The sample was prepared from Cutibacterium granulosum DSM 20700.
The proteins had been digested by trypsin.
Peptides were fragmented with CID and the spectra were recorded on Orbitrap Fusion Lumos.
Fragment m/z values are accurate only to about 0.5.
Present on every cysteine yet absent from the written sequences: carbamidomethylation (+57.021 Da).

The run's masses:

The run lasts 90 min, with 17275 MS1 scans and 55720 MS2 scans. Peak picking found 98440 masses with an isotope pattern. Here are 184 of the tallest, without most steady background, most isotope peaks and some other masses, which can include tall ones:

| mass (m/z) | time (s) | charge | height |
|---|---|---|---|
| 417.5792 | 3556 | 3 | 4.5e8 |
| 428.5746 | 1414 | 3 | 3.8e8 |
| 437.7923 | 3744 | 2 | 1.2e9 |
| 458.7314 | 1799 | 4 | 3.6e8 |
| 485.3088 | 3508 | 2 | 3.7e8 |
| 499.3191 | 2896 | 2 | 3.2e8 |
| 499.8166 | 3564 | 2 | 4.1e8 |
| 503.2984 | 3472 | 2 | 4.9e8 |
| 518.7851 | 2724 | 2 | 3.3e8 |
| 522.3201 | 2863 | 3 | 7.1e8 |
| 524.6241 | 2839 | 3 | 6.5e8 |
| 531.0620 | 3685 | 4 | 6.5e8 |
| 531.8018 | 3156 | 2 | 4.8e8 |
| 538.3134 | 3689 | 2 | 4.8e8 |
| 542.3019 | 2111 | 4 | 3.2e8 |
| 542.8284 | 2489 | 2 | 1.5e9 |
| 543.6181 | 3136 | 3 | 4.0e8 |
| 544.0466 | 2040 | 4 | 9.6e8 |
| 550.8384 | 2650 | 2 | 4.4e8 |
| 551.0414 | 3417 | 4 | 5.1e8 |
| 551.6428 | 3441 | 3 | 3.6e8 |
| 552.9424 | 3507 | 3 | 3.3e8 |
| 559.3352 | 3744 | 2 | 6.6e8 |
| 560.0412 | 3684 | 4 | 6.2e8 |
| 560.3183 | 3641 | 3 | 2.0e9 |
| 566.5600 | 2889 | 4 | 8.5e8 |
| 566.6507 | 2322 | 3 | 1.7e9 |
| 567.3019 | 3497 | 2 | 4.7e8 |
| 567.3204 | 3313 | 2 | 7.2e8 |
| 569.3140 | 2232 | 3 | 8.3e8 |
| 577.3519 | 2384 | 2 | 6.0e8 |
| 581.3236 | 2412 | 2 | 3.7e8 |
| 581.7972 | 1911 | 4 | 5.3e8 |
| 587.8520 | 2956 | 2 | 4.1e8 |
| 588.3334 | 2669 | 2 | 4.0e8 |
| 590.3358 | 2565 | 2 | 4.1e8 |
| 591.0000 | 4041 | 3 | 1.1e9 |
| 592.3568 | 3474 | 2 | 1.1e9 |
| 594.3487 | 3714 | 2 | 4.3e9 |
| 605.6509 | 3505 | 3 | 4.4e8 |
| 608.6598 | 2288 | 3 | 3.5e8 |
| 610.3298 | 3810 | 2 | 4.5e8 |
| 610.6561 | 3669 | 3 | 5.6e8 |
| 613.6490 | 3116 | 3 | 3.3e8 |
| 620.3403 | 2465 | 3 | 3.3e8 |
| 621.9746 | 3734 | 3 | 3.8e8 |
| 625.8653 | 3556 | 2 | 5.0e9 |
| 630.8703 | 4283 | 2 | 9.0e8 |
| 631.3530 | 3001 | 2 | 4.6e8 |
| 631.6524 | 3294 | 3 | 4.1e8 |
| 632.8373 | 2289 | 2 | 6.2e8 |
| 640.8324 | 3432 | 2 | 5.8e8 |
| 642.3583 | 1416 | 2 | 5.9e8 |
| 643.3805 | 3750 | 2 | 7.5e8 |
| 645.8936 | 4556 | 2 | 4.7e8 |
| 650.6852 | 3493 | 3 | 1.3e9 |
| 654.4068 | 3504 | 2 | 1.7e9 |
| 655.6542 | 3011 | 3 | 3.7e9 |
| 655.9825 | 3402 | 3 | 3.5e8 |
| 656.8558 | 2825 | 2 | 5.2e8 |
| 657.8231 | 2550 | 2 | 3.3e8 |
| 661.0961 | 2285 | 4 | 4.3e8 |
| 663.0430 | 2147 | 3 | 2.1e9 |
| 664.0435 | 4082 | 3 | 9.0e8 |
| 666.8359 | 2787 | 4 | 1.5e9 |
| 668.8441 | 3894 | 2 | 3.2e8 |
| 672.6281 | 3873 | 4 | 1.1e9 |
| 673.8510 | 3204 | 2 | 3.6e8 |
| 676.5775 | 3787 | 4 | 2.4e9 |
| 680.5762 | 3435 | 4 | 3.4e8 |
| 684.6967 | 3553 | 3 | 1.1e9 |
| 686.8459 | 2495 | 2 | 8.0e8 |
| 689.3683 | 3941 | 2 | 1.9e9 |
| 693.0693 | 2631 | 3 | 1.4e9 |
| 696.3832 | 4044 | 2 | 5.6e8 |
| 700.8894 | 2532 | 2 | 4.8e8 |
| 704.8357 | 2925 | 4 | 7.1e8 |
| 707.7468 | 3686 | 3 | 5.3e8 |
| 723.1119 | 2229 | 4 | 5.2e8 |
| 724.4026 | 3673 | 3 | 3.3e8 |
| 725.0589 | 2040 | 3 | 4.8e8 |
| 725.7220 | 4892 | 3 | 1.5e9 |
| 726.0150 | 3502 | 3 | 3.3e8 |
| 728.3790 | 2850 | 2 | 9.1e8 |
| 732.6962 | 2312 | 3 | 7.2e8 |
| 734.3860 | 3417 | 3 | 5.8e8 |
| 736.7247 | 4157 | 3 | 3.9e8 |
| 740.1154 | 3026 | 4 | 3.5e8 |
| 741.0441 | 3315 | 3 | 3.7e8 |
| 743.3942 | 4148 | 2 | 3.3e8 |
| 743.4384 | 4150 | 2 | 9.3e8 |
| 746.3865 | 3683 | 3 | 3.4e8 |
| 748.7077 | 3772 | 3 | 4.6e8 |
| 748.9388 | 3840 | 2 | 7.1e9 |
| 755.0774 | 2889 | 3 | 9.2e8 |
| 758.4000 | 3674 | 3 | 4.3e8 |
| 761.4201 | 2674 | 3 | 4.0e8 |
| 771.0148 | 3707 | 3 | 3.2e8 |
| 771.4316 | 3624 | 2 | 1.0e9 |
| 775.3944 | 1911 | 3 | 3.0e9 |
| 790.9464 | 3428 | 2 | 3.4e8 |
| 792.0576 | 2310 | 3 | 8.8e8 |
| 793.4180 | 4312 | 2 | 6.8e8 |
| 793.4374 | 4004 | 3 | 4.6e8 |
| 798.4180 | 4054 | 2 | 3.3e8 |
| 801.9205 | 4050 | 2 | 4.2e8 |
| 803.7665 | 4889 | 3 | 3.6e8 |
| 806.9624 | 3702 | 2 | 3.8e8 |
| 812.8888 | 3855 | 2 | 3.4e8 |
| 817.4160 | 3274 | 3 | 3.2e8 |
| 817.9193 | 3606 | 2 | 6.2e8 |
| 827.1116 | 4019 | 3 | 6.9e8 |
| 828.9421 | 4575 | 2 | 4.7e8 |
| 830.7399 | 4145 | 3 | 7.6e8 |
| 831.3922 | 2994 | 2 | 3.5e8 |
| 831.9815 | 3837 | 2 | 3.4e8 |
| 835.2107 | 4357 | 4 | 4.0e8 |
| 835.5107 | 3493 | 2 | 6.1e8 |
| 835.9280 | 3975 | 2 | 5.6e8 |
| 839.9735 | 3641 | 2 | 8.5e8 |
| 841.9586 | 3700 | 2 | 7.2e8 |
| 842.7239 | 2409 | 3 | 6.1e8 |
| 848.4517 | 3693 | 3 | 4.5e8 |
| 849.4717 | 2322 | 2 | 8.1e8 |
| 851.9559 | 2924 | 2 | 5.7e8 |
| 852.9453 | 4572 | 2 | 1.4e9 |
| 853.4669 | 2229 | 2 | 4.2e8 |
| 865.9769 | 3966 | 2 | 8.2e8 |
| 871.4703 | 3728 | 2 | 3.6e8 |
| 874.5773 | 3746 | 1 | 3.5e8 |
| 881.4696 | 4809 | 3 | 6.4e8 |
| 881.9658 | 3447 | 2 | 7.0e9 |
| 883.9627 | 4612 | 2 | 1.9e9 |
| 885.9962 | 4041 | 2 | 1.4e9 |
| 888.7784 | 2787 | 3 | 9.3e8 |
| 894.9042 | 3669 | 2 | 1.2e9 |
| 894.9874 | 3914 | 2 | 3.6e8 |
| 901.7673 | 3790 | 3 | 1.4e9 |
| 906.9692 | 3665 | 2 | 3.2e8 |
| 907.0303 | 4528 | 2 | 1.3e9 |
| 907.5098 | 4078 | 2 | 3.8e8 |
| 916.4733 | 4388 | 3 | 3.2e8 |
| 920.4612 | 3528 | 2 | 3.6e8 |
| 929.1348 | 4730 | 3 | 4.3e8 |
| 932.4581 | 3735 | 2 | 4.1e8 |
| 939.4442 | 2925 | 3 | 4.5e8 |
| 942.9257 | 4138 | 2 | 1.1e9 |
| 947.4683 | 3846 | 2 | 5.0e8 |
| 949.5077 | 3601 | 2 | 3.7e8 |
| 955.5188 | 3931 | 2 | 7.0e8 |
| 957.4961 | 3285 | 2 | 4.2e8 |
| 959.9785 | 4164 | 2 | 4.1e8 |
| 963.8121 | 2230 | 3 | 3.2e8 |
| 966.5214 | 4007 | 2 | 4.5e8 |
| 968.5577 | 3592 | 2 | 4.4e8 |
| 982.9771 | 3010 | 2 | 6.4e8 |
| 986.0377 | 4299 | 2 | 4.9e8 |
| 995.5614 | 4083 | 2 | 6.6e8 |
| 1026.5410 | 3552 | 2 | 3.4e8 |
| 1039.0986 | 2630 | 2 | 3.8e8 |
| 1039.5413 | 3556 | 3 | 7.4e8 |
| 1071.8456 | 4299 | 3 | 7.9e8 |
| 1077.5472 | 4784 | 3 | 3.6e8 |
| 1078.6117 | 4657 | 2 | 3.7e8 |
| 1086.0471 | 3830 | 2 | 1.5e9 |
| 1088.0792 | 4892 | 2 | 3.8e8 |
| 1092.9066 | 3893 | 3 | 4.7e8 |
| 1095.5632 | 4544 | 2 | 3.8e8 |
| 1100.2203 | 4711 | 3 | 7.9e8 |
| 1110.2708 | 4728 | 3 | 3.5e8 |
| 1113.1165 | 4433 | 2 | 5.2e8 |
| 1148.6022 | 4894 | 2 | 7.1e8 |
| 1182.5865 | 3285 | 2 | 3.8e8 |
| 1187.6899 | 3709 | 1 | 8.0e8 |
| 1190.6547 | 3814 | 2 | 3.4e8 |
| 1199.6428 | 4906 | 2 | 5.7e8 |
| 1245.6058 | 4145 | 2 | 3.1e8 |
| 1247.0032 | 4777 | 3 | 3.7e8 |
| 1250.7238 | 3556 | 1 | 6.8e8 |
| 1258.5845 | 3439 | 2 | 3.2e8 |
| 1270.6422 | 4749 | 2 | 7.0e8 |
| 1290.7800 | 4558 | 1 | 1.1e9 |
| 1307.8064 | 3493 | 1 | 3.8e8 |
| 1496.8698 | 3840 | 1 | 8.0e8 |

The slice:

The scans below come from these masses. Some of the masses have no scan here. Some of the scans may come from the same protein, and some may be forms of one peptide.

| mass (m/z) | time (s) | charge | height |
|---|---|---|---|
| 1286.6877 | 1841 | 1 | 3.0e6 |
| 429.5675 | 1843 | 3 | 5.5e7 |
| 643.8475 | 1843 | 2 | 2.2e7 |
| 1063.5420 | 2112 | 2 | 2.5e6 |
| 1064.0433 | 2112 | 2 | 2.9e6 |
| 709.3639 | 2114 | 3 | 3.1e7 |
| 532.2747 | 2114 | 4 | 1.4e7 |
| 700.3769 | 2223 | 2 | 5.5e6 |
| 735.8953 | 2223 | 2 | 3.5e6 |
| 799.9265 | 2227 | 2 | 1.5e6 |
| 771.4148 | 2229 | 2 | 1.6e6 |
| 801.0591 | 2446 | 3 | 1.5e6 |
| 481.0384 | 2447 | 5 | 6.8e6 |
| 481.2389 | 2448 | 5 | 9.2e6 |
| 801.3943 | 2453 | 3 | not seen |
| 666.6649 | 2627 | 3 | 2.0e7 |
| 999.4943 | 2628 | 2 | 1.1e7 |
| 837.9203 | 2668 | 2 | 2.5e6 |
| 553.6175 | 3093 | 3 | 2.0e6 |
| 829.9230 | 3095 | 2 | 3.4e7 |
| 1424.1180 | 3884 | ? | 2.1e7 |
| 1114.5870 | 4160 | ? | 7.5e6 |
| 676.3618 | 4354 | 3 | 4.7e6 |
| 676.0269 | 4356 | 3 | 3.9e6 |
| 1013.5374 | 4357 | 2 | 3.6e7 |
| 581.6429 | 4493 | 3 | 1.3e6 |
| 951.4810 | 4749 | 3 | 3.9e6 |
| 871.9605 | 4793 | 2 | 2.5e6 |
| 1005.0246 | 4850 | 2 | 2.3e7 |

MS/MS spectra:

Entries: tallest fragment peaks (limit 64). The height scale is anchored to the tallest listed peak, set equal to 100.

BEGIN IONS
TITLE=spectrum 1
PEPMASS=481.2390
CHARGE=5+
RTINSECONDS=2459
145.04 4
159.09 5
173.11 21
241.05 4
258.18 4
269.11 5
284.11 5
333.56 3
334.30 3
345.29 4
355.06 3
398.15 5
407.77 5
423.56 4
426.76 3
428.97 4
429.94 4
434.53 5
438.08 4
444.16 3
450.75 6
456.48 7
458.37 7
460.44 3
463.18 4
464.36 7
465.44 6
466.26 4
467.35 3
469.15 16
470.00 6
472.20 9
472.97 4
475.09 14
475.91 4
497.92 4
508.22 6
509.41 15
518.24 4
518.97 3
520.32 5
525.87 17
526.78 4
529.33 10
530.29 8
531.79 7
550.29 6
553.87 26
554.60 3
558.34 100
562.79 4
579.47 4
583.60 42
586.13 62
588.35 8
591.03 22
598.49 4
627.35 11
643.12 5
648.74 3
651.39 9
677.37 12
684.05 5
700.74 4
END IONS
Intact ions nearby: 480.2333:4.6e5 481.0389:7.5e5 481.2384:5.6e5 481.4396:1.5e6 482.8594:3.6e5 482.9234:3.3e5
Matched peaks: y4 472.20, y5 +G 529.33, y11^2 591.03, y18^3 677.37, b2 +AT 173.11, a2 145.04, a7 627.35, imm(W) 159.09
Best hit: ATEAPGKGWHWGAEAWHGSLPR as its M+1 isotope (prob. 0.99)
Source protein: Inosine 5-monophosphate dehydrogenase (H641_06233, U1F9W0)

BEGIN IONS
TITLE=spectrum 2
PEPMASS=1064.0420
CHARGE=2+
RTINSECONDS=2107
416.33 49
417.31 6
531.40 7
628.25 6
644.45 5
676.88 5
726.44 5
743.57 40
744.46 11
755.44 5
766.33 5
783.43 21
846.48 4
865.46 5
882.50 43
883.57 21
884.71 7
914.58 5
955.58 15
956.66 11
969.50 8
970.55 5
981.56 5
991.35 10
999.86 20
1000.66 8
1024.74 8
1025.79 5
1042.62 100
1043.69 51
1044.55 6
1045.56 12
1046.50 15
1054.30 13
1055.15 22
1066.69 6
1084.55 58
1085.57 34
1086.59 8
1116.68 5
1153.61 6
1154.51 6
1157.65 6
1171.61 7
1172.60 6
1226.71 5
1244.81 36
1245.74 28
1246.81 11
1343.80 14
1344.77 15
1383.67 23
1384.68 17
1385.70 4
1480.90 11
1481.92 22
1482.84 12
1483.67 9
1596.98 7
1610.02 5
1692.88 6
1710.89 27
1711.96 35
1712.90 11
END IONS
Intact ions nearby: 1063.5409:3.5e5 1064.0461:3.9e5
Matched peaks: y3 +LRK 416.33, y4 +D 531.40, y5 +L 644.45, y6 +V 743.57, y8 +PD 955.58, y9 +S 1042.62, y10 +D 1157.65, y11 +S 1244.81, y12 +V 1343.80, y13 +H 1480.90, y14 +E 1610.02, b8 783.43, b9 +V 882.50, b10 +S 969.50, b11 +D 1084.55, b12 +S 1171.61, b14 +PD 1383.67, b17 +VLD 1710.89, y6-17 726.44, y9-18 1024.74, y11-18 1226.71, b7-18 628.25, b9-17 865.46, b11-18 1066.69, b12-18 1153.61, b17-18 1692.88, a8 755.44, y3 M+1 417.31, y6 M+1 744.46, b9 M+1 883.57, y8 M+1 956.66, b10 M+1 970.55, y9-18 M+1 1025.79, y9 M+1 1043.69, b11 M+1 1085.57, y11 M+1 1245.74, b14 M+1 1384.68, b17 M+1 1711.96
Best hit: GTTVSAEHVSDSPDVLDLRK as its M+1 isotope (prob. 0.99)
Source protein: Inosine 5-monophosphate dehydrogenase (H641_06233, U1F9W0)

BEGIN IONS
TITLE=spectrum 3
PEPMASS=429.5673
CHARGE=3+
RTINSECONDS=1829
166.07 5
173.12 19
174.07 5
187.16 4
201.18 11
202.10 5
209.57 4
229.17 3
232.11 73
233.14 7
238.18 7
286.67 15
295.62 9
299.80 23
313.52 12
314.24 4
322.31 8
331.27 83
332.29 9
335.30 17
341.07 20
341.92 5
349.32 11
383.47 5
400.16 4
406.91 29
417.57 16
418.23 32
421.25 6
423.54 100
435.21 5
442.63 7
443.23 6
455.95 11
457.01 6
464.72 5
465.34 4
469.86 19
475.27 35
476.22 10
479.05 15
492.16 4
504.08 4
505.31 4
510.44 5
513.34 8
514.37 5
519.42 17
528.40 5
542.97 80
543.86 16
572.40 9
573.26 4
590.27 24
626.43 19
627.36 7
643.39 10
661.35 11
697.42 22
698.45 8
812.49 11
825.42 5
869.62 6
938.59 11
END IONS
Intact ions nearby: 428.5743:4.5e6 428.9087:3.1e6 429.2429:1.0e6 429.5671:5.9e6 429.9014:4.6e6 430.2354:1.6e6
Matched peaks: y2 +GR 232.11, y4 +SV 418.23, y5 +G 475.27, y5^2 238.18, y6 +D 590.27, y6^2 295.62, y7 +A 661.35, b4 513.34, b5 +I 626.43, b6 +A 697.42, b6^2 349.32, b7 +D 812.49, b7^2 406.91, b9^2 +GS 479.05, b10^2 +V 528.40, y6-18^2 286.67, b9-18^2 469.86, b10-18^2 519.42, y3 or y7^2 331.27, p-18^3 423.54, y5 M+1 476.22, b5 M+1 627.36, b6 M+1 698.45
Best hit: YVHLIADGSVGR (prob. 0.99)
Source protein: Inosine 5-monophosphate dehydrogenase (H641_06233, U1F9W0)

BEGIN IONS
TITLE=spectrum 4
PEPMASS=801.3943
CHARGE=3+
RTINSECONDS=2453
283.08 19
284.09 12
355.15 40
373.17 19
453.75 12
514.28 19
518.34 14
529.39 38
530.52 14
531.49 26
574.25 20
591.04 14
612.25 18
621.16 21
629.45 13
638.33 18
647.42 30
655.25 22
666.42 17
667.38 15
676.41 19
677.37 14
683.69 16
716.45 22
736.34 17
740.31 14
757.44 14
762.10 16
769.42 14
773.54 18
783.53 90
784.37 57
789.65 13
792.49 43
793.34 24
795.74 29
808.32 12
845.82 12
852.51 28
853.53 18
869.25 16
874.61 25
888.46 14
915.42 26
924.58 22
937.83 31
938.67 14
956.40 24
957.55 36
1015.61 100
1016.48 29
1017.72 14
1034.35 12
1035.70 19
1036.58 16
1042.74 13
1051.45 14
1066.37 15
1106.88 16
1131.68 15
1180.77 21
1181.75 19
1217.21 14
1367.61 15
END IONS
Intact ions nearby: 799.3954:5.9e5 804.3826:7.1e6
Matched peaks: y5 529.39, y6 +H 666.42, y7 +W 852.51, y11 1180.77, y11^2 591.04, y14^2 +WHW 845.82, y16^2 +KG 937.83, b4 373.17, b7 +PGK 655.25, b10^2 +GWH 518.34, b14^2 740.31, b4-18 355.15, y5 M+1 530.52, y7 M+1 853.53, y11 M+1 1181.75
Best hit: ATEAPGKGWHWGAEAWHGSLPR as its M+1 isotope (prob. 0.80); something else (prob. 0.20)
Source protein: Inosine 5-monophosphate dehydrogenase (H641_06233, U1F9W0), if the peptide is right

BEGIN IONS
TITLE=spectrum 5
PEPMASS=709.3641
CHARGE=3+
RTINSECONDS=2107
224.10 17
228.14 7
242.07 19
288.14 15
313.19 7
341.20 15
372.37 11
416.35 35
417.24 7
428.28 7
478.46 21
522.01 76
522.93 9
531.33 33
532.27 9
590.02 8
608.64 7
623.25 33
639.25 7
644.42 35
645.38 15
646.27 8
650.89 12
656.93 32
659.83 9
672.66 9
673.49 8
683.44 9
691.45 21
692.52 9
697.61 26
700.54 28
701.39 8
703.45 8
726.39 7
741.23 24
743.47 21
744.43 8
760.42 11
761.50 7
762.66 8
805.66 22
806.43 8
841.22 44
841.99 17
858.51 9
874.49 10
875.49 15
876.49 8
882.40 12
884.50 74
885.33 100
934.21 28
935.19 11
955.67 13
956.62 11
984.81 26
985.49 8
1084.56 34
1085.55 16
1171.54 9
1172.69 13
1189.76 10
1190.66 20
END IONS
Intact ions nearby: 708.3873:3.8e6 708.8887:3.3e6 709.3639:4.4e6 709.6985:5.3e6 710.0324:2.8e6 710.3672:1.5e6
Matched peaks: y3 +LRK 416.35, y4 +D 531.33, y5 +L 644.42, y6 +V 743.47, y6^2 372.37, y7 +D 858.51, y8 +P 955.67, y8^2 478.46, y9^2 +S 522.01, y12^2 +VSD 672.66, y13^2 +H 741.23, y14^2 +E 805.66, y15^2 +A 841.22, y16^2 +S 884.50, y16^3 590.02, y17^2 +V 934.21, y18^2 +T 984.81, y18^3 656.93, b9 882.40, b11 +SD 1084.56, b12 +S 1171.54, y6-17 726.39, y16-18^2 875.49, b3-18 242.07, b4-18 341.20, b5-18 428.28, b14-18^2 683.44, y11^2 or y17^3 623.25, p-18^3 703.45, y3 M+1 417.24, y4 M+1 532.27, y5 M+1 645.38, y6 M+1 744.43, b11 M+1 1085.55
Best hit: GTTVSAEHVSDSPDVLDLRK (prob. 0.99)
Source protein: Inosine 5-monophosphate dehydrogenase (H641_06233, U1F9W0)

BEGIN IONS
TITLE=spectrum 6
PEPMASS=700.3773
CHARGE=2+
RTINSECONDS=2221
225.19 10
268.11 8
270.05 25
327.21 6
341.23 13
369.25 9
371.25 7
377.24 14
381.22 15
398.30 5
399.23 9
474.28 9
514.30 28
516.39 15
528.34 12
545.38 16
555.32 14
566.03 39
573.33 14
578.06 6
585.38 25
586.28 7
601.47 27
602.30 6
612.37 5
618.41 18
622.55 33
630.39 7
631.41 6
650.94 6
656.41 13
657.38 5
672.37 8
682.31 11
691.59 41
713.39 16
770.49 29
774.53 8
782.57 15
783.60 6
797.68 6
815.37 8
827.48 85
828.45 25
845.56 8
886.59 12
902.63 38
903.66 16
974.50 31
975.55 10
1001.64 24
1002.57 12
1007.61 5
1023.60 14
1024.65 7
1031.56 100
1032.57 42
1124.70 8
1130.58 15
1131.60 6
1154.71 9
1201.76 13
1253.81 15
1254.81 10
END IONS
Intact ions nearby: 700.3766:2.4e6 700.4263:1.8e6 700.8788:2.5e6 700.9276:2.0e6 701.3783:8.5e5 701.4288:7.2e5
Matched peaks: y3 +TTR 377.24, y4 +H 514.30, y5 +A 585.38, y6 +A 656.41, y7 +G 713.39, y8 +G 770.49, y9 +G 827.48, y10 +F 974.50, y11 +G 1031.56, y11^2 516.39, y12 +V 1130.58, y12^2 566.03, y13^2 +L 622.55, b4 369.25, b6 +GF 573.33, b7 +G 630.39, b10 +GGA 815.37, b11 +A 886.59, b12 +H 1023.60, b13 +T 1124.70, b6-18 555.32, b7-18 612.37, a4 341.23, a5 398.30, a6 545.38, p-18^2 691.59, y5 M+1 586.28, y6 M+1 657.38, y9 M+1 828.45, y10 M+1 975.55, b12 M+1 1024.65, y11 M+1 1032.57, y12 M+1 1131.60
Best hit: GVLVGFGGGAAHTTR (prob. 0.99)
Source protein: Inosine 5-monophosphate dehydrogenase (H641_06233, U1F9W0)

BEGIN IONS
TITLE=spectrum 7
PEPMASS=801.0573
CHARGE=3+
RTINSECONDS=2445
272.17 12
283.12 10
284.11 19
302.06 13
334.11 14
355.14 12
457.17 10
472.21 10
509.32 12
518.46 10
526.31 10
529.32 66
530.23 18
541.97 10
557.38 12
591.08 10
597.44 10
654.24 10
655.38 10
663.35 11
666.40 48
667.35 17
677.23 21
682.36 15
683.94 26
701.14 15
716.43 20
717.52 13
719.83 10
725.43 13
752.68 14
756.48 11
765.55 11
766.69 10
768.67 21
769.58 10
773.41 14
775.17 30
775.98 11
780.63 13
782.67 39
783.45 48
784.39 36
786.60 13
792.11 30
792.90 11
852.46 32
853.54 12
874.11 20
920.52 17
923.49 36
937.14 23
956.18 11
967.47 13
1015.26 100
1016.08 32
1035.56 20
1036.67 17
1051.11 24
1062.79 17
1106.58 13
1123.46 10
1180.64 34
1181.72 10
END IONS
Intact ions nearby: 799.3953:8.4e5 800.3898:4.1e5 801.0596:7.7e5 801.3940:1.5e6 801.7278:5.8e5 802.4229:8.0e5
Matched peaks: y2 +PR 272.17, y4 +SL 472.21, y5 +G 529.32, y6 +H 666.40, y7 +W 852.46, y8 +A 923.49, y10 +AE 1123.46, y11 +G 1180.64, y11^2 591.08, y12^2 +W 683.94, y13^2 +H 752.68, y15^2 +GW 874.11, y18^2 +PGK 1015.26, b3 +ATE 302.06, b10 1035.56, b10^2 518.46, b17^2 937.14, b3-18 284.11, b4-18 355.14, y5 M+1 530.23, y6 M+1 667.35, y7 M+1 853.54, y11 M+1 1181.72
Best hit: ATEAPGKGWHWGAEAWHGSLPR (prob. 0.99)
Source protein: Inosine 5-monophosphate dehydrogenase (H641_06233, U1F9W0)

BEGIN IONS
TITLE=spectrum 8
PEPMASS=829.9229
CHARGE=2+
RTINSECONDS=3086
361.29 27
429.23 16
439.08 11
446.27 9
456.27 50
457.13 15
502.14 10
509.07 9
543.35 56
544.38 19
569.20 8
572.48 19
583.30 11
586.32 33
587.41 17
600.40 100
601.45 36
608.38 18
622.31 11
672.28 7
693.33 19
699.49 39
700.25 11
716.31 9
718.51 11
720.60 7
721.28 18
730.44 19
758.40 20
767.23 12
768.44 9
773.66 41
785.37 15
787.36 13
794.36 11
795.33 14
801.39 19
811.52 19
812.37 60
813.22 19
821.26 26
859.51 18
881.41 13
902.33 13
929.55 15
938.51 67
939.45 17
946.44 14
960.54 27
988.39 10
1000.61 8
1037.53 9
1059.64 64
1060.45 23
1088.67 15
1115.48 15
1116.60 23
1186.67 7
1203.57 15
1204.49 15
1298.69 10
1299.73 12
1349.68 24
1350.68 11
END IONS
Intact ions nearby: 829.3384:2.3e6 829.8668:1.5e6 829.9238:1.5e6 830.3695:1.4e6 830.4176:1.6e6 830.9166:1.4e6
Matched peaks: y4 456.27, y5 +S 543.35, y6 +G 600.40, y7 +V 699.49, y9 +VM 929.55, y10 +A 1000.61, y12 +AD 1186.67, b8 730.44, b10 +VM 960.54, b11 +V 1059.64, b12 +G 1116.60, b13 +S 1203.57, b9-18 811.52, p-18^2 821.26, y4 M+1 457.13, y6 M+1 601.45, b11 M+1 1060.45
Best hit: AIACGADAVMVGSPLAR (prob. 0.99)
Source protein: Inosine 5-monophosphate dehydrogenase (H641_06233, U1F9W0)

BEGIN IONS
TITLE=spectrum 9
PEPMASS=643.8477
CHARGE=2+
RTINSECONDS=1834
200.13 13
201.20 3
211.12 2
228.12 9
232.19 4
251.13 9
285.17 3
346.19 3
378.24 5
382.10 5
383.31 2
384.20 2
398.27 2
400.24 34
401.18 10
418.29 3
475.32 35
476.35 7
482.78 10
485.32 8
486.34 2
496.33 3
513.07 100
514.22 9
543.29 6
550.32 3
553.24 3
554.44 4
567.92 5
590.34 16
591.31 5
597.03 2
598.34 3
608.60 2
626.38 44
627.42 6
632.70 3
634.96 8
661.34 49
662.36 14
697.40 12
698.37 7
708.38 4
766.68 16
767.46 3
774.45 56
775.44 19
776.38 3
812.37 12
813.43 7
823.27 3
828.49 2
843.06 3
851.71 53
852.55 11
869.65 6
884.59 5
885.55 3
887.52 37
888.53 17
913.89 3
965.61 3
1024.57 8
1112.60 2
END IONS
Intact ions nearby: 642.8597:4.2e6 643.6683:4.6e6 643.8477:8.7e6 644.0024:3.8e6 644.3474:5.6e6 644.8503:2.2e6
The same neutral mass as scan 3, in a different charge state and at about the same time. The peaks in common include scan 3's b5, b6, b7, y2, y4, y5, y6 and y7.
Matched peaks: y2 +GR 232.19, y4 +SV 418.29, y5 +G 475.32, y6 +D 590.34, y7 +A 661.34, y8 +I 774.45, y9 +L 887.52, y10 +H 1024.57, y10^2 513.07, b3 +YVH 400.24, b5 +LI 626.38, b6 +A 697.40, b7 +D 812.37, b11 1112.60, a4 485.32, a5 598.34, p-18^2 634.96, b3 M+1 401.18, y5 M+1 476.35, y6 M+1 591.31, b5 M+1 627.42, y7 M+1 662.36, b6 M+1 698.37, y8 M+1 775.44, b7 M+1 813.43, y9 M+1 888.53
Best hit: YVHLIADGSVGR (prob. 0.99)
Source protein: Inosine 5-monophosphate dehydrogenase (H641_06233, U1F9W0)

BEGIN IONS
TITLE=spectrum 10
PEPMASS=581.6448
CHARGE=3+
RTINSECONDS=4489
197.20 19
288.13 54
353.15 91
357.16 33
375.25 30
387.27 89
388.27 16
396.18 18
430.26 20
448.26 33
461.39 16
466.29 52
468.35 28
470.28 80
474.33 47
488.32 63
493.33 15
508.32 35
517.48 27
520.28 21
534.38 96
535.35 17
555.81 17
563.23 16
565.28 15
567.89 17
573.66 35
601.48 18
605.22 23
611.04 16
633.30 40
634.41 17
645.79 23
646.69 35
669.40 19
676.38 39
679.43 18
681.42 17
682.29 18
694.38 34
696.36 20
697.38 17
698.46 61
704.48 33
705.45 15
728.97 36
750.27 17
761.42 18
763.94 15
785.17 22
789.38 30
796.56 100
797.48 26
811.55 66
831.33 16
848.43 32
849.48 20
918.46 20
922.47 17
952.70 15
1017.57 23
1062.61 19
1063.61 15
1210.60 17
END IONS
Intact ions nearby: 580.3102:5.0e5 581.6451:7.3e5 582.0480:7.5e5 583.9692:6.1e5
Matched peaks: y2 +IR 288.13, y3 +V 387.27, y4 +F 534.38, y5 +F 681.42, y6 +D 796.56, y7^2 +V 448.26, y8 +G 952.70, y9^2 +S 520.28, y10^2 +A 555.81, b6 633.30, b7 +A 704.48, b8^2 +S 396.18, b9 +G 848.43, b10^2 +V 474.33, b11 +D 1062.61, b15^2 785.17, y3 M+1 388.27, y4 M+1 535.35, b6 M+1 634.41, y6 M+1 797.48, b9 M+1 849.48, b11 M+1 1063.61
Best hit: FADTVVASGVDFFVIR (prob. 0.99)
Source protein: Inosine 5-monophosphate dehydrogenase (H641_06233, U1F9W0)

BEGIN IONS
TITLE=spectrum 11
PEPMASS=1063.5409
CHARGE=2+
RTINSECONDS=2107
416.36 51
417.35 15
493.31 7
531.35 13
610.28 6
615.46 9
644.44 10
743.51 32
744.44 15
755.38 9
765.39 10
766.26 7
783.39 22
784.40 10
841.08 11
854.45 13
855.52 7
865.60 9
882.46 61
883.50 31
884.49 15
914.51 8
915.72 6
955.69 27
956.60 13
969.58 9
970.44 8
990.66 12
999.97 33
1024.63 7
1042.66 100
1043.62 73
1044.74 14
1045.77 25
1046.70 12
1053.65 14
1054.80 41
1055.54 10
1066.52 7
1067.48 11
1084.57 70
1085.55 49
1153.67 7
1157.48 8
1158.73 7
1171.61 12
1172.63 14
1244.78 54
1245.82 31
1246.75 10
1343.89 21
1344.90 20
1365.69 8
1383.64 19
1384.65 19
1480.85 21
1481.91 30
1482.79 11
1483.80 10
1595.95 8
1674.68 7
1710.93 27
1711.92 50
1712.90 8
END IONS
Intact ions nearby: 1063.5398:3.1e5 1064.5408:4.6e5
The same neutral mass as scan 5, at another charge and at about the same time. Recurring here: that scan's b11, b12, y3, y4, y5, y6, y8 and y15^2.
Matched peaks: y3 +LRK 416.36, y4 +D 531.35, y5 +L 644.44, y6 +V 743.51, y8 +PD 955.69, y9 +S 1042.66, y11 +SD 1244.78, y12 +V 1343.89, y13 +H 1480.85, y15^2 +AE 841.08, b8 783.39, b9 +V 882.46, b10 +S 969.58, b11 +D 1084.57, b12 +S 1171.61, b14 +PD 1383.64, b16 +VL 1595.95, b17 +D 1710.93, b19^2 +LR 990.66, y9-18 1024.63, b8-18 765.39, b11-18 1066.52, b12-18 1153.67, b14-18 1365.69, a8 755.38, a9 854.45, p-18^2 1054.80, y3 M+1 417.35, y6 M+1 744.44, b8 M+1 784.40, b9 M+1 883.50, y8 M+1 956.60, y9 M+1 1043.62, b11 M+1 1085.55, y11 M+1 1245.82, y12 M+1 1344.90, b14 M+1 1384.65
Best hit: GTTVSAEHVSDSPDVLDLRK (prob. 0.99)
Source protein: Inosine 5-monophosphate dehydrogenase (H641_06233, U1F9W0)

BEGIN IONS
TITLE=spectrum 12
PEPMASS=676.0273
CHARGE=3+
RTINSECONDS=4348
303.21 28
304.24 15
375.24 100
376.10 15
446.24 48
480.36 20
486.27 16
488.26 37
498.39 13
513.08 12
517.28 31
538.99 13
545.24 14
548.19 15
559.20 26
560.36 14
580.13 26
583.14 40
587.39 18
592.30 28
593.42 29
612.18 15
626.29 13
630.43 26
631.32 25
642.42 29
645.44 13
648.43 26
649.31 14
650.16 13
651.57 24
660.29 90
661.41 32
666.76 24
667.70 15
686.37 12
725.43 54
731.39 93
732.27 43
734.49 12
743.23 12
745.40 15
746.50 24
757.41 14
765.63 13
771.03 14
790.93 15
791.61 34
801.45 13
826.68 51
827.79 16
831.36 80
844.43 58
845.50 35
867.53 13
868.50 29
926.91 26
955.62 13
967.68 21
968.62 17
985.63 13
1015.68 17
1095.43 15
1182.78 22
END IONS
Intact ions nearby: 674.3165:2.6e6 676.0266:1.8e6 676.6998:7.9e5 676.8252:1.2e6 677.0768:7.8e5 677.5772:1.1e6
Matched peaks: y3 +EAR 375.24, y4 +A 446.24, y5 +V 545.24, y6 +D 660.29, y7 +A 731.39, y8 +I 844.43, y13^2 651.57, y15^2 +EV 765.63, b6 626.29, b7 +V 725.43, b10^2 +PMA 513.08, b12 +SA 1182.78, b12^2 592.30, b13^2 +I 648.43, b16^2 +ADV 790.93, b17^2 +A 826.68, y13-18^2 or y6-18 642.42, y3 M+1 376.10, y6 M+1 661.41, y7 M+1 732.27, y8 M+1 845.50
Best hit: QVLGVEVPMASAIADVAEAR (prob. 0.90)
Source protein: Inosine 5-monophosphate dehydrogenase (H641_06233, U1F9W0)

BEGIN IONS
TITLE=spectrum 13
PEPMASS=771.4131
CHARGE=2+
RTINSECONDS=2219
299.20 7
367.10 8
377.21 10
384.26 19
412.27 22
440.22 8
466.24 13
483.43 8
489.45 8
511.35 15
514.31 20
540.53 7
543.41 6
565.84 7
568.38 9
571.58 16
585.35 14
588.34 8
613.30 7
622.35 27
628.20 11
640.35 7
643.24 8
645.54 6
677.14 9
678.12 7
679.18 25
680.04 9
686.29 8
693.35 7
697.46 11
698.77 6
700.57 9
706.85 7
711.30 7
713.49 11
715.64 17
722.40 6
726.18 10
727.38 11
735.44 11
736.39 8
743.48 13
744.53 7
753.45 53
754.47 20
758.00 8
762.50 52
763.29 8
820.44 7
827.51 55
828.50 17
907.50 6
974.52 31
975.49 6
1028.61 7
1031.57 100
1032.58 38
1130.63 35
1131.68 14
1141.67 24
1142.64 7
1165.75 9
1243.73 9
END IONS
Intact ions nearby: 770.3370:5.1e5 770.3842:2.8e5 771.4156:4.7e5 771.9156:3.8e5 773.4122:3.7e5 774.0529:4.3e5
Compared with scan 6, this peptide measures about 142.07 Da heavier. The peaks in common include that scan's y5, y7, y9, y10, y11, y12, y12^2 and y13^2. Moved by the same mass: scan 6's b4 to 511.35 (b6 here), b11 to 1028.61 (b13 here), b12 to 1165.75 (b14 here).
Matched peaks: y3 +TTR 377.21, y4 +H 514.31, y5 +A 585.35, y7 +GA 713.49, y9 +GG 827.51, y10 +F 974.52, y11 +G 1031.57, y12 +V 1130.63, y12^2 565.84, y13 +L 1243.73, y13^2 622.35, y15^2 +GV 700.57, b4 299.20, b5 +L 412.27, b6 +V 511.35, b7 +G 568.38, b13 1028.61, b14 +H 1165.75, y8-17 753.45, b8-18 697.46, a5 384.26, a6 483.43, a7 540.53, p-18^2 762.50, y9 M+1 828.50, y10 M+1 975.49, y11 M+1 1032.58, y12 M+1 1131.68
Best hit: AAGVLVGFGGGAAHTTR (prob. 0.99)
Source protein: Inosine 5-monophosphate dehydrogenase (H641_06233, U1F9W0)

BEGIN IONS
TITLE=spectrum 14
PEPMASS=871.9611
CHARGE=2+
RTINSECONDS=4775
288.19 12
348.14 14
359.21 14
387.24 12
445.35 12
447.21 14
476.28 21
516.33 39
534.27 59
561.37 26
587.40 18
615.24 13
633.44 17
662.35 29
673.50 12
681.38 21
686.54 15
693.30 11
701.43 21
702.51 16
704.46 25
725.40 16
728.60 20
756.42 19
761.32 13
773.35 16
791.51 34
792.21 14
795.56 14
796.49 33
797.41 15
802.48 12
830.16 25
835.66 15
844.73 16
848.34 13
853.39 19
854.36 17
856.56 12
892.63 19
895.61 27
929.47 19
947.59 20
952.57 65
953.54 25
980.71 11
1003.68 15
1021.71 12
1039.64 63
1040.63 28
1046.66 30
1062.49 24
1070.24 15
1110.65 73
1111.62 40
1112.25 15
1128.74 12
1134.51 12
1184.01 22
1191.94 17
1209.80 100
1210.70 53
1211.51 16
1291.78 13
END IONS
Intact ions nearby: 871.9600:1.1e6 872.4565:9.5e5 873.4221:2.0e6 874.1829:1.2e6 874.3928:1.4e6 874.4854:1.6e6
Same neutral mass as scan 10, at another charge, but 5 min later. Recurring here: scan 10's b7, b9, b11, y2, y3, y5, y6 and y8.
Matched peaks: y2 +IR 288.19, y3 +V 387.24, y5 +FF 681.38, y6 +D 796.49, y7 +V 895.61, y8 +G 952.57, y9 +S 1039.64, y10 +A 1110.65, y11 +V 1209.80, b6 633.44, b7 +A 704.46, b8 +S 791.51, b9 +G 848.34, b10 +V 947.59, b11 +D 1062.49, y12-17 1291.78, b8-18 773.35, b10-18 929.47, b5-18 or y4-18 516.33, b5 or y4 534.27, y6 M+1 797.41, y8 M+1 953.54, y9 M+1 1040.63, y10 M+1 1111.62, y11 M+1 1210.70
Best hit: FADTVVASGVDFFVIR (prob. 0.99)
Source protein: Inosine 5-monophosphate dehydrogenase (H641_06233, U1F9W0)

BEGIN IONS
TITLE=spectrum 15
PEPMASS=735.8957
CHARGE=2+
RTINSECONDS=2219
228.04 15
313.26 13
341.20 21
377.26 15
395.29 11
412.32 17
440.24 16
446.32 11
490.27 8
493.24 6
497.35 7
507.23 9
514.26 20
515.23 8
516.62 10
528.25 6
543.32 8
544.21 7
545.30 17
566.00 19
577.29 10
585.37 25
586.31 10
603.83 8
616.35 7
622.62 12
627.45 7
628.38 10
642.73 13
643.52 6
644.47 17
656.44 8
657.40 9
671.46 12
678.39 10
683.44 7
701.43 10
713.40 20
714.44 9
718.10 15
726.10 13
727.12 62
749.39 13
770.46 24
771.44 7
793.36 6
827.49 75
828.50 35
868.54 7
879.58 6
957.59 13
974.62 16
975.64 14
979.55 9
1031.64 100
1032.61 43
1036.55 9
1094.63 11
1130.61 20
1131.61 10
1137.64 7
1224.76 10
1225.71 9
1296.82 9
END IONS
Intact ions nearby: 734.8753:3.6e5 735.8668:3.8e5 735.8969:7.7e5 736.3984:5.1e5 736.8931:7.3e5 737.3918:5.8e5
Relative to scan 13, the neutral mass is about 71.03 Da lighter. The peaks in common include that scan's y5, y7, y9, y10, y11, y12, y12^2 and y13^2. Moved by the same mass: scan 13's b4 to 228.04 (b3 here), b5 to 341.20 (b4 here), b6 to 440.24 (b5 here), b7 to 497.35 (b6 here), b13 to 957.59 (b12 here).
Matched peaks: y3 +TTR 377.26, y4 +H 514.26, y5 +A 585.37, y6 +A 656.44, y7 +G 713.40, y8 +G 770.46, y9 +G 827.49, y10 +F 974.62, y11 +G 1031.64, y12 +V 1130.61, y12^2 566.00, y13^2 +L 622.62, b3 +AGV 228.04, b4 +L 341.20, b5 +V 440.24, b6 +G 497.35, b7 +F 644.47, b8 +G 701.43, b12 957.59, b13 +H 1094.63, b15 +TT 1296.82, b7-17 627.45, b8-18 683.44, b11-18 868.54, a4 313.26, a5 412.32, a7 616.35, p-18^2 727.12, y4 M+1 515.23, y5 M+1 586.31, y7 M+1 714.44, y8 M+1 771.44, y9 M+1 828.50, y11 M+1 1032.61, y12 M+1 1131.61
Best hit: AGVLVGFGGGAAHTTR (prob. 0.99)
Source protein: Inosine 5-monophosphate dehydrogenase (H641_06233, U1F9W0)

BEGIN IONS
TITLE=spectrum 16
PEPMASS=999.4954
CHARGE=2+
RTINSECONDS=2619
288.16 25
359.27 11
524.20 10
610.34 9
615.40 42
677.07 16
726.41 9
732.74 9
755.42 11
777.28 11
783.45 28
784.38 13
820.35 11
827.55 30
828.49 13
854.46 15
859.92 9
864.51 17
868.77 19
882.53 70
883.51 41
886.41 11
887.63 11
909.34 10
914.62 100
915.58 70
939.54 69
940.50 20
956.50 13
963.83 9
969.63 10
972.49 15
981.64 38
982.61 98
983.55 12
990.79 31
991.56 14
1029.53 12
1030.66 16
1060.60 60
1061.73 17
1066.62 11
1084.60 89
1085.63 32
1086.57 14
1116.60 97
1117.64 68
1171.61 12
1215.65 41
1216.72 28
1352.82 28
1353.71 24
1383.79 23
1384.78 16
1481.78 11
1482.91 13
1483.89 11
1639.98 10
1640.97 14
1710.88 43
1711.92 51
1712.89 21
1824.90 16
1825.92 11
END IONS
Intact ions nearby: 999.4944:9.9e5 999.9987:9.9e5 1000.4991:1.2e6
Compared with scan 11, the neutral mass is about 128.09 Da lighter. Shared peaks include scan 11's b8, b9, b10, b11, b12, b14 and b17. Moved by the same mass: that scan's y3 to 288.16 (y2 here), y6 to 615.40 (y5 here), y8 to 827.55 (y7 here), y9 to 914.62 (y8 here), y11 to 1116.60 (y10 here).
Matched peaks: y2 +LR 288.16, y5 +VLD 615.40, y7 +PD 827.55, y8 +S 914.62, y9 +D 1029.53, y10 +S 1116.60, y11 +V 1215.65, y12 +H 1352.82, y12^2 677.07, y13 +E 1481.78, y14^2 +A 777.28, y15 +S 1639.98, b4 359.27, b8 783.45, b9 +V 882.53, b10 +S 969.63, b11 +D 1084.60, b12 +S 1171.61, b14 +PD 1383.79, b17 +VLD 1710.88, b9-18 864.51, b11-18 1066.62, a8 755.42, p-18^2 990.79, b8 M+1 784.38, y7 M+1 828.49, b9 M+1 883.51, y8 M+1 915.58, b11 M+1 1085.63, y10 M+1 1117.64, y11 M+1 1216.72, y12 M+1 1353.71, b14 M+1 1384.78, b17 M+1 1711.92
Best hit: GTTVSAEHVSDSPDVLDLR (prob. 0.99)
Source protein: Inosine 5-monophosphate dehydrogenase (H641_06233, U1F9W0)

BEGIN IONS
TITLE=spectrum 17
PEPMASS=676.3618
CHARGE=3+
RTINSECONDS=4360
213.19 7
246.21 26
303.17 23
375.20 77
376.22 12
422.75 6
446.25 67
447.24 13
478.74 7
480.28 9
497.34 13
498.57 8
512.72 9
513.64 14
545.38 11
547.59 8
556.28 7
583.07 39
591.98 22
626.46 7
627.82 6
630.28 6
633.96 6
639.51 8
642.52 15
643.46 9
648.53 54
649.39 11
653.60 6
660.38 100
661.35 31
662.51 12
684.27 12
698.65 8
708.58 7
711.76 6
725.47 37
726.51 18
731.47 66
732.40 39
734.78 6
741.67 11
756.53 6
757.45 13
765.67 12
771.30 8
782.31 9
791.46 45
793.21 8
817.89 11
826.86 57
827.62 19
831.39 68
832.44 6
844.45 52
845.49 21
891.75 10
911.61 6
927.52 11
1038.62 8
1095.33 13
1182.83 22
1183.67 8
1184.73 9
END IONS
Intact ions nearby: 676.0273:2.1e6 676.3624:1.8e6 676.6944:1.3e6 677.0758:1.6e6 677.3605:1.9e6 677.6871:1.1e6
Matched peaks: y2 +AR 246.21, y3 +E 375.20, y4 +A 446.25, y5 +V 545.38, y6 +D 660.38, y7 +A 731.47, y8 +I 844.45, y8^2 422.75, y15^2 765.67, b5 497.34, b6 +E 626.46, b7 +V 725.47, b10^2 +PMA 512.72, b11^2 +S 556.28, b12^2 +A 591.98, b13^2 +I 648.53, b14^2 +A 684.27, b15^2 +D 741.67, b17^2 +VA 826.86, y13-18^2 642.52, y15-18^2 756.53, b5-17 480.28, b11-18^2 547.59, b12-18^2 583.07, b13-18^2 639.51, y3 M+1 376.22, y4 M+1 447.24, y6 M+1 661.35, b7 M+1 726.51, y7 M+1 732.40, y8 M+1 845.49
Best hit: QVLGVEVPMASAIADVAEAR as its M+1 isotope (prob. 0.98)
Source protein: Inosine 5-monophosphate dehydrogenase (H641_06233, U1F9W0)

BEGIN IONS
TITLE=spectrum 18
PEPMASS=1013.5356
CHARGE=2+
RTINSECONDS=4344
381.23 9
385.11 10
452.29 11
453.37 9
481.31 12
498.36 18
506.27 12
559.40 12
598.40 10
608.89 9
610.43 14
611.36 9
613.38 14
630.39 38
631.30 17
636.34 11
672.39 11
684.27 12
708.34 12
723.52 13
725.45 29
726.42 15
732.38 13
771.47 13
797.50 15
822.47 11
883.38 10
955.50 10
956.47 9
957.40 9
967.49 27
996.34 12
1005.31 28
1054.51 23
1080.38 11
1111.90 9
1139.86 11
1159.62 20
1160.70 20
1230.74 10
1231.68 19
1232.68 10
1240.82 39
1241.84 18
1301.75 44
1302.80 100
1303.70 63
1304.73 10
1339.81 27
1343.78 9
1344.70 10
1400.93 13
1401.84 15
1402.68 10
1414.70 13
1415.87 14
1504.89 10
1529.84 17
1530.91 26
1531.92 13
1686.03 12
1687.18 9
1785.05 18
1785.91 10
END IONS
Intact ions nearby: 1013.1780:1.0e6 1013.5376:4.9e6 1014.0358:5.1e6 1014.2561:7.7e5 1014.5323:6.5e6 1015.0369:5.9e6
Matched peaks: y5 559.40, y6 +A 630.39, y9 +PLD 955.50, y11 +FG 1159.62, y12 +A 1230.74, y13 +L 1343.78, y13^2 672.39, y14 +A 1414.70, b5 498.36, y6-17 613.38, b11-17 1054.51, y6 M+1 631.30, y14 M+1 1415.87
Best hit: PIGVMNALAFGPLDAPDTAR (prob. 0.80); something else (prob. 0.20)
Source protein: Phosphoribosylformylglycinamidine synthase subunit PurL (purL, A0A9X5R4J5), if the peptide is right

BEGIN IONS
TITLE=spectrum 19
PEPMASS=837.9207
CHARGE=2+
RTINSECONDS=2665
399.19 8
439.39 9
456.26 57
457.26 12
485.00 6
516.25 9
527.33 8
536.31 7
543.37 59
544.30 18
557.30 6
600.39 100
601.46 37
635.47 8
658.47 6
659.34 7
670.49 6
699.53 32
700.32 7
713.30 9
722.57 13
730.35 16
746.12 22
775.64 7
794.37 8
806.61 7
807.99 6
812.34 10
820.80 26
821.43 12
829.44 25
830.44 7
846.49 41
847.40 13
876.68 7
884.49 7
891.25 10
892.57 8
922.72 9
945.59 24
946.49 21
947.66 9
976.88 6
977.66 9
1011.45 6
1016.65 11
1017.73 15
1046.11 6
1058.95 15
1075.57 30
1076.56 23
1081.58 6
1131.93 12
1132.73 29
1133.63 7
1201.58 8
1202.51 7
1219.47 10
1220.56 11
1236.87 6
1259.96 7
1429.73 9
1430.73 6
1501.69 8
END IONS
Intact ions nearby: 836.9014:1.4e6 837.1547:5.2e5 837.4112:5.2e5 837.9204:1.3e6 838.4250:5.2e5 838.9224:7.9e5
Relative to scan 8, the neutral mass is about 16.00 Da heavier. The peaks in common include that scan's b8, y4, y5, y6 and y7. Shifted by that mass: scan 8's b11 to 1075.57, b13 to 1219.47, y9 to 945.59, y10 to 1016.65.
Matched peaks: y4 456.26, y5 +S 543.37, y6 +G 600.39, y7 +V 699.53, y8 +M(+15.99) 846.49, y9 +V 945.59, y10 +A 1016.65, y15^2 746.12, b6 544.30, b7 +D 659.34, b8 +A 730.35, b11 +VM(+15.99)V 1075.57, b13 +GS 1219.47, b15 +PL 1429.73, y4-17 439.39, y11-18^2 557.30, b4-17 399.19, b13-18 1201.58, a6 516.25, y4 M+1 457.26, y6 M+1 601.46, y8 M+1 847.40, b11 M+1 1076.56, b13-18 M+1 1202.51, b15 M+1 1430.73
Best hit: AIACGADAVM(+15.99)VGSPLAR (prob. 0.99)
Source protein: Inosine 5-monophosphate dehydrogenase (H641_06233, U1F9W0)

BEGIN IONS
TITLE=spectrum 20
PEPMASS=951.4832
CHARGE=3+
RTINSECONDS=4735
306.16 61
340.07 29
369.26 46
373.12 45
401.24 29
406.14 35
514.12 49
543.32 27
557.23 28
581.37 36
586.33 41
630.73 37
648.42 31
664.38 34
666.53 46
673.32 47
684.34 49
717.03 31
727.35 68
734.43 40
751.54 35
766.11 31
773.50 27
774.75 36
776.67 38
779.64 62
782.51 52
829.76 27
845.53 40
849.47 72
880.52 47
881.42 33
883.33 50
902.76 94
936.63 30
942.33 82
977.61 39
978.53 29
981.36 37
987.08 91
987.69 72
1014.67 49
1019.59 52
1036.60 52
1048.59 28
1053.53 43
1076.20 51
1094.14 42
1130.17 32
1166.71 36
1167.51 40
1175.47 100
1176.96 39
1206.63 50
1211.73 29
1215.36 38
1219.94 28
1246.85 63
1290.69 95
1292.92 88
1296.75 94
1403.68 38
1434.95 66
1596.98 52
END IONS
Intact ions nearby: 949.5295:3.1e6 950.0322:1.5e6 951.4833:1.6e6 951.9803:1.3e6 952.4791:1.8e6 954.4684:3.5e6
Matched peaks: y2 +MR 306.16, y10 1219.94, y11 +A 1290.69, y18^2 987.08, y19^2 +V 1036.60, y20^2 +D 1094.14, y22^2 +EL 1215.36, y23^2 +Y 1296.75, y24^3 +I 902.76, b5 666.53, b7 +DV 880.52, b8 +P 977.61, b12^2 673.32, b17^2 942.33, y3-18 401.24, b7 M+1 881.42, b8 M+1 978.53
Best hit: FIYELDVPVIVGGCASYQTALHLMR (prob. 0.85); something else (prob. 0.15)
Source protein: Inosine 5-monophosphate dehydrogenase (H641_06233, U1F9W0)

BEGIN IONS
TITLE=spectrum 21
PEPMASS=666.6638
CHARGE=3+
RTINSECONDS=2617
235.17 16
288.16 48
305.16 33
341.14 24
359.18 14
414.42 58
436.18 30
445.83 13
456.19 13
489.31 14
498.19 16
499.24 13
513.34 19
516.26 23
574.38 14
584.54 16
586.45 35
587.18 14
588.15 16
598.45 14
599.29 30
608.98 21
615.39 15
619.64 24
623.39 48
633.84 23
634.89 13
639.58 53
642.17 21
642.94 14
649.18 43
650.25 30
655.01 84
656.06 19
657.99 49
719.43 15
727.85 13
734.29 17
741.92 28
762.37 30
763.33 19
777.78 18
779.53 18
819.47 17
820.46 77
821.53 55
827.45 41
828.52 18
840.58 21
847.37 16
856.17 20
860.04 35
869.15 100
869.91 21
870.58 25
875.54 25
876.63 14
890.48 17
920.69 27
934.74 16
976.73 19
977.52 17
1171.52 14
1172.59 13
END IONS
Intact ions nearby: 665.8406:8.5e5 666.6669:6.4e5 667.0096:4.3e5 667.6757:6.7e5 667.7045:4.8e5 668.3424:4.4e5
The same neutral mass as scan 16, at another charge and at about the same time. Recurring here: that scan's b4, b12, y2, y5 and y7.
Matched peaks: y2 +LR 288.16, y4 +LD 516.26, y5 +V 615.39, y7 +PD 827.45, y7^2 414.42, y15^2 820.46, y17^2 +TV 920.69, b4 359.18, b12 1171.52, b12^2 586.45, b17^2 856.17, y4-18 498.19, b4-18 341.14, y7 M+1 828.52, b12 M+1 1172.59
Best hit: GTTVSAEHVSDSPDVLDLR (prob. 0.99)
Source protein: Inosine 5-monophosphate dehydrogenase (H641_06233, U1F9W0)

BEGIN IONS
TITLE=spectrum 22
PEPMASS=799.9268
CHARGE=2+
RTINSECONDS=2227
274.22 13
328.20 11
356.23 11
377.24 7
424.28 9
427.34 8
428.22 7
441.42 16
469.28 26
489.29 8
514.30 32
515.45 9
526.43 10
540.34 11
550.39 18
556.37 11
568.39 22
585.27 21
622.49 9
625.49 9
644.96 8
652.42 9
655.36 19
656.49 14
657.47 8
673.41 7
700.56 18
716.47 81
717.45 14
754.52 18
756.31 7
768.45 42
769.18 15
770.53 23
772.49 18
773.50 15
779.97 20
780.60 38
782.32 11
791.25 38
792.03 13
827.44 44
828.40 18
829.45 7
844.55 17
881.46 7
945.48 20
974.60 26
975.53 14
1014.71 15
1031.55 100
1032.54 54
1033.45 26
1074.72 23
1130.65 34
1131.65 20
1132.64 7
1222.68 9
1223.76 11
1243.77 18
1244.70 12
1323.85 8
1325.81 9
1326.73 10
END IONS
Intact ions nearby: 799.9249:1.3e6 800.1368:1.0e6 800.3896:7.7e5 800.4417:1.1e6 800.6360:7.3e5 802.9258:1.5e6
Against scan 13, this peptide measures about 57.03 Da heavier. The two peak together, so the shorter may have broken off the longer in the ion source. Recurring here: scan 13's y5, y9, y10, y11, y12, y13, y13^2 and y15^2. Moved by the same mass: scan 13's b4 to 356.23 (b5 here), b5 to 469.28 (b6 here), b6 to 568.39 (b7 here), b7 to 625.49 (b8 here), b14 to 1222.68 (b15 here).
Matched peaks: y3 +TTR 377.24, y4 +H 514.30, y5 +A 585.27, y8 +GGA 770.53, y9 +G 827.44, y10 +F 974.60, y11 +G 1031.55, y12 +V 1130.65, y13 +L 1243.77, y13^2 622.49, y15^2 +GV 700.56, b5 356.23, b6 +L 469.28, b7 +V 568.39, b8 +G 625.49, b9 +F 772.49, b10 +G 829.45, b13 +GGA 1014.71, b15 +AH 1222.68, b16 +T 1323.85, b7-18 550.39, b9-18 754.52, a5 328.20, a6 441.42, a7 540.34, p-18^2 791.25, y4 M+1 515.45, y9 M+1 828.40, y10 M+1 975.53, y11 M+1 1032.54, y12 M+1 1131.65, y13 M+1 1244.70
Best hit: GAAGVLVGFGGGAAHTTR (prob. 0.99)
Source protein: Inosine 5-monophosphate dehydrogenase (H641_06233, U1F9W0)

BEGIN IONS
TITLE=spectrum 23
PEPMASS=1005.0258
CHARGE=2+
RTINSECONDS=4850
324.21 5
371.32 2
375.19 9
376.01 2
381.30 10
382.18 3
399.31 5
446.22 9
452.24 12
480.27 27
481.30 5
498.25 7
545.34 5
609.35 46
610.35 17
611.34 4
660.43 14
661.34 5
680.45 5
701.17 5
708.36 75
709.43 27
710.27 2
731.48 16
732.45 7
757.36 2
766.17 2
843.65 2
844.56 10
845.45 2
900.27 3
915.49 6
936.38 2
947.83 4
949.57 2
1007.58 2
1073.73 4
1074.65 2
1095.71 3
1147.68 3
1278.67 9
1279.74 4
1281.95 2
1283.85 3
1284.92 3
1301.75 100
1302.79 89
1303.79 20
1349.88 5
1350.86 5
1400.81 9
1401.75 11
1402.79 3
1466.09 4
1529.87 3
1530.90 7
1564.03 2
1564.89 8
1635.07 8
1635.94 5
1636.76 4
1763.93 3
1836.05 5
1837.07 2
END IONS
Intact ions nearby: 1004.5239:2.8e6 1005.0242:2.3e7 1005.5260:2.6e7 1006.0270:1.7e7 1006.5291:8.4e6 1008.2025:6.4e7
Compared with scan 12, the neutral mass is about 17.02 Da lighter. Shared peaks include scan 12's y3, y4, y5, y6, y7 and y8. Moved by the same mass: scan 12's b6 to 609.35, b7 to 708.36.
Matched peaks: y3 +EAR 375.19, y4 +A 446.22, y5 +V 545.34, y6 +D 660.43, y7 +A 731.48, y8 +I 844.56, y9 +A 915.49, y11 +AS 1073.73, y13 +PM 1301.75, y14 +V 1400.81, y14^2 701.17, y15 +E 1529.87, y17^2 +GV 843.65, y18^2 +L 900.27, y19^2 +V 949.57, b3 +(-17.03)-QVL 324.21, b4 +G 381.30, b5 +V 480.27, b6 +E 609.35, b7 +V 708.36, b9 +PM 936.38, b10 +A 1007.58, b13 +SAI 1278.67, b14 +A 1349.88, b16 +DV 1564.03, b17 +A 1635.07, b18 +E 1763.93, y13-18 1283.85, b12-18 1147.68, a5 452.24, a7 680.45, y3 M+1 376.01, b4 M+1 382.18, b5 M+1 481.30, b6 M+1 610.35, y6 M+1 661.34, b7 M+1 709.43, y7 M+1 732.45, y8 M+1 845.45, y11 M+1 1074.65, b13 M+1 1279.74, y13 M+1 1302.79, b14 M+1 1350.86, b17 M+1 1635.94
Best hit: (-17.03)-QVLGVEVPMASAIADVAEAR (prob. 0.99)
Source protein: Inosine 5-monophosphate dehydrogenase (H641_06233, U1F9W0)

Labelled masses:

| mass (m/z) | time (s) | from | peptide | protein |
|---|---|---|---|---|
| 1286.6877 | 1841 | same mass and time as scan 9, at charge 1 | YVHLIADGSVGR | Inosine 5-monophosphate dehydrogenase (U1F9W0) |
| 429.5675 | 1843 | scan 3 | YVHLIADGSVGR | Inosine 5-monophosphate dehydrogenase (U1F9W0) |
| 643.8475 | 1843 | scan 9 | YVHLIADGSVGR | Inosine 5-monophosphate dehydrogenase (U1F9W0) |
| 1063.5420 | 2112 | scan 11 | GTTVSAEHVSDSPDVLDLRK | Inosine 5-monophosphate dehydrogenase (U1F9W0) |
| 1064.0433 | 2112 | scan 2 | GTTVSAEHVSDSPDVLDLRK as its M+1 isotope | Inosine 5-monophosphate dehydrogenase (U1F9W0) |
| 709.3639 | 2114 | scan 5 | GTTVSAEHVSDSPDVLDLRK | Inosine 5-monophosphate dehydrogenase (U1F9W0) |
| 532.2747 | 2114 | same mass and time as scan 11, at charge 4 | GTTVSAEHVSDSPDVLDLRK | Inosine 5-monophosphate dehydrogenase (U1F9W0) |
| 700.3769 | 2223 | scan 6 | GVLVGFGGGAAHTTR | Inosine 5-monophosphate dehydrogenase (U1F9W0) |
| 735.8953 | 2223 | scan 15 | AGVLVGFGGGAAHTTR | Inosine 5-monophosphate dehydrogenase (U1F9W0) |
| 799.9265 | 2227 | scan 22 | GAAGVLVGFGGGAAHTTR | Inosine 5-monophosphate dehydrogenase (U1F9W0) |
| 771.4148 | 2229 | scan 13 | AAGVLVGFGGGAAHTTR | Inosine 5-monophosphate dehydrogenase (U1F9W0) |
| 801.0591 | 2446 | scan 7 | ATEAPGKGWHWGAEAWHGSLPR | Inosine 5-monophosphate dehydrogenase (U1F9W0) |
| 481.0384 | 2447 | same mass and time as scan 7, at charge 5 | ATEAPGKGWHWGAEAWHGSLPR | Inosine 5-monophosphate dehydrogenase (U1F9W0) |
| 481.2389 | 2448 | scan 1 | ATEAPGKGWHWGAEAWHGSLPR as its M+1 isotope | Inosine 5-monophosphate dehydrogenase (U1F9W0) |
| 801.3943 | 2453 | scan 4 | ATEAPGKGWHWGAEAWHGSLPR as its M+1 isotope (uncertain) | Inosine 5-monophosphate dehydrogenase (U1F9W0), if the peptide is right |
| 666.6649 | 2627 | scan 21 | GTTVSAEHVSDSPDVLDLR | Inosine 5-monophosphate dehydrogenase (U1F9W0) |
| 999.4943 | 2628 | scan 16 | GTTVSAEHVSDSPDVLDLR | Inosine 5-monophosphate dehydrogenase (U1F9W0) |
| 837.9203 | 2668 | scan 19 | AIACGADAVM(+15.99)VGSPLAR | Inosine 5-monophosphate dehydrogenase (U1F9W0) |
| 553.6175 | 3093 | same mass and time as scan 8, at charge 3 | AIACGADAVMVGSPLAR | Inosine 5-monophosphate dehydrogenase (U1F9W0) |
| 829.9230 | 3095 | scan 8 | AIACGADAVMVGSPLAR | Inosine 5-monophosphate dehydrogenase (U1F9W0) |
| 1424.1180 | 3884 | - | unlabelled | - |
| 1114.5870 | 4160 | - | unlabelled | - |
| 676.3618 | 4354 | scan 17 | QVLGVEVPMASAIADVAEAR as its M+1 isotope | Inosine 5-monophosphate dehydrogenase (U1F9W0) |
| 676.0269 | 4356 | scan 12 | QVLGVEVPMASAIADVAEAR | Inosine 5-monophosphate dehydrogenase (U1F9W0) |
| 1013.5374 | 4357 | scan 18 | PIGVMNALAFGPLDAPDTAR (uncertain) | purL, if the peptide is right |
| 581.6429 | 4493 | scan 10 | FADTVVASGVDFFVIR | Inosine 5-monophosphate dehydrogenase (U1F9W0) |
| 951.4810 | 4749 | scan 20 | FIYELDVPVIVGGCASYQTALHLMR | Inosine 5-monophosphate dehydrogenase (U1F9W0) |
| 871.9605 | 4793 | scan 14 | FADTVVASGVDFFVIR | Inosine 5-monophosphate dehydrogenase (U1F9W0) |
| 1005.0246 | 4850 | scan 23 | (-17.03)-QVLGVEVPMASAIADVAEAR | Inosine 5-monophosphate dehydrogenase (U1F9W0) |

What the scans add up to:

- Scans 1, 2, 3, 5, 6, 7, 8, 9, 10, 11, 12, 13, 14, 15, 16, 17, 19, 20, 21, 22 and 23: 12 peptides of Inosine 5-monophosphate dehydrogenase (H641_06233, U1F9W0). These scans cover residues 145-205, 207-244, 255-266 and 273-311 of its 367 residues. Scan 4 may belong here too.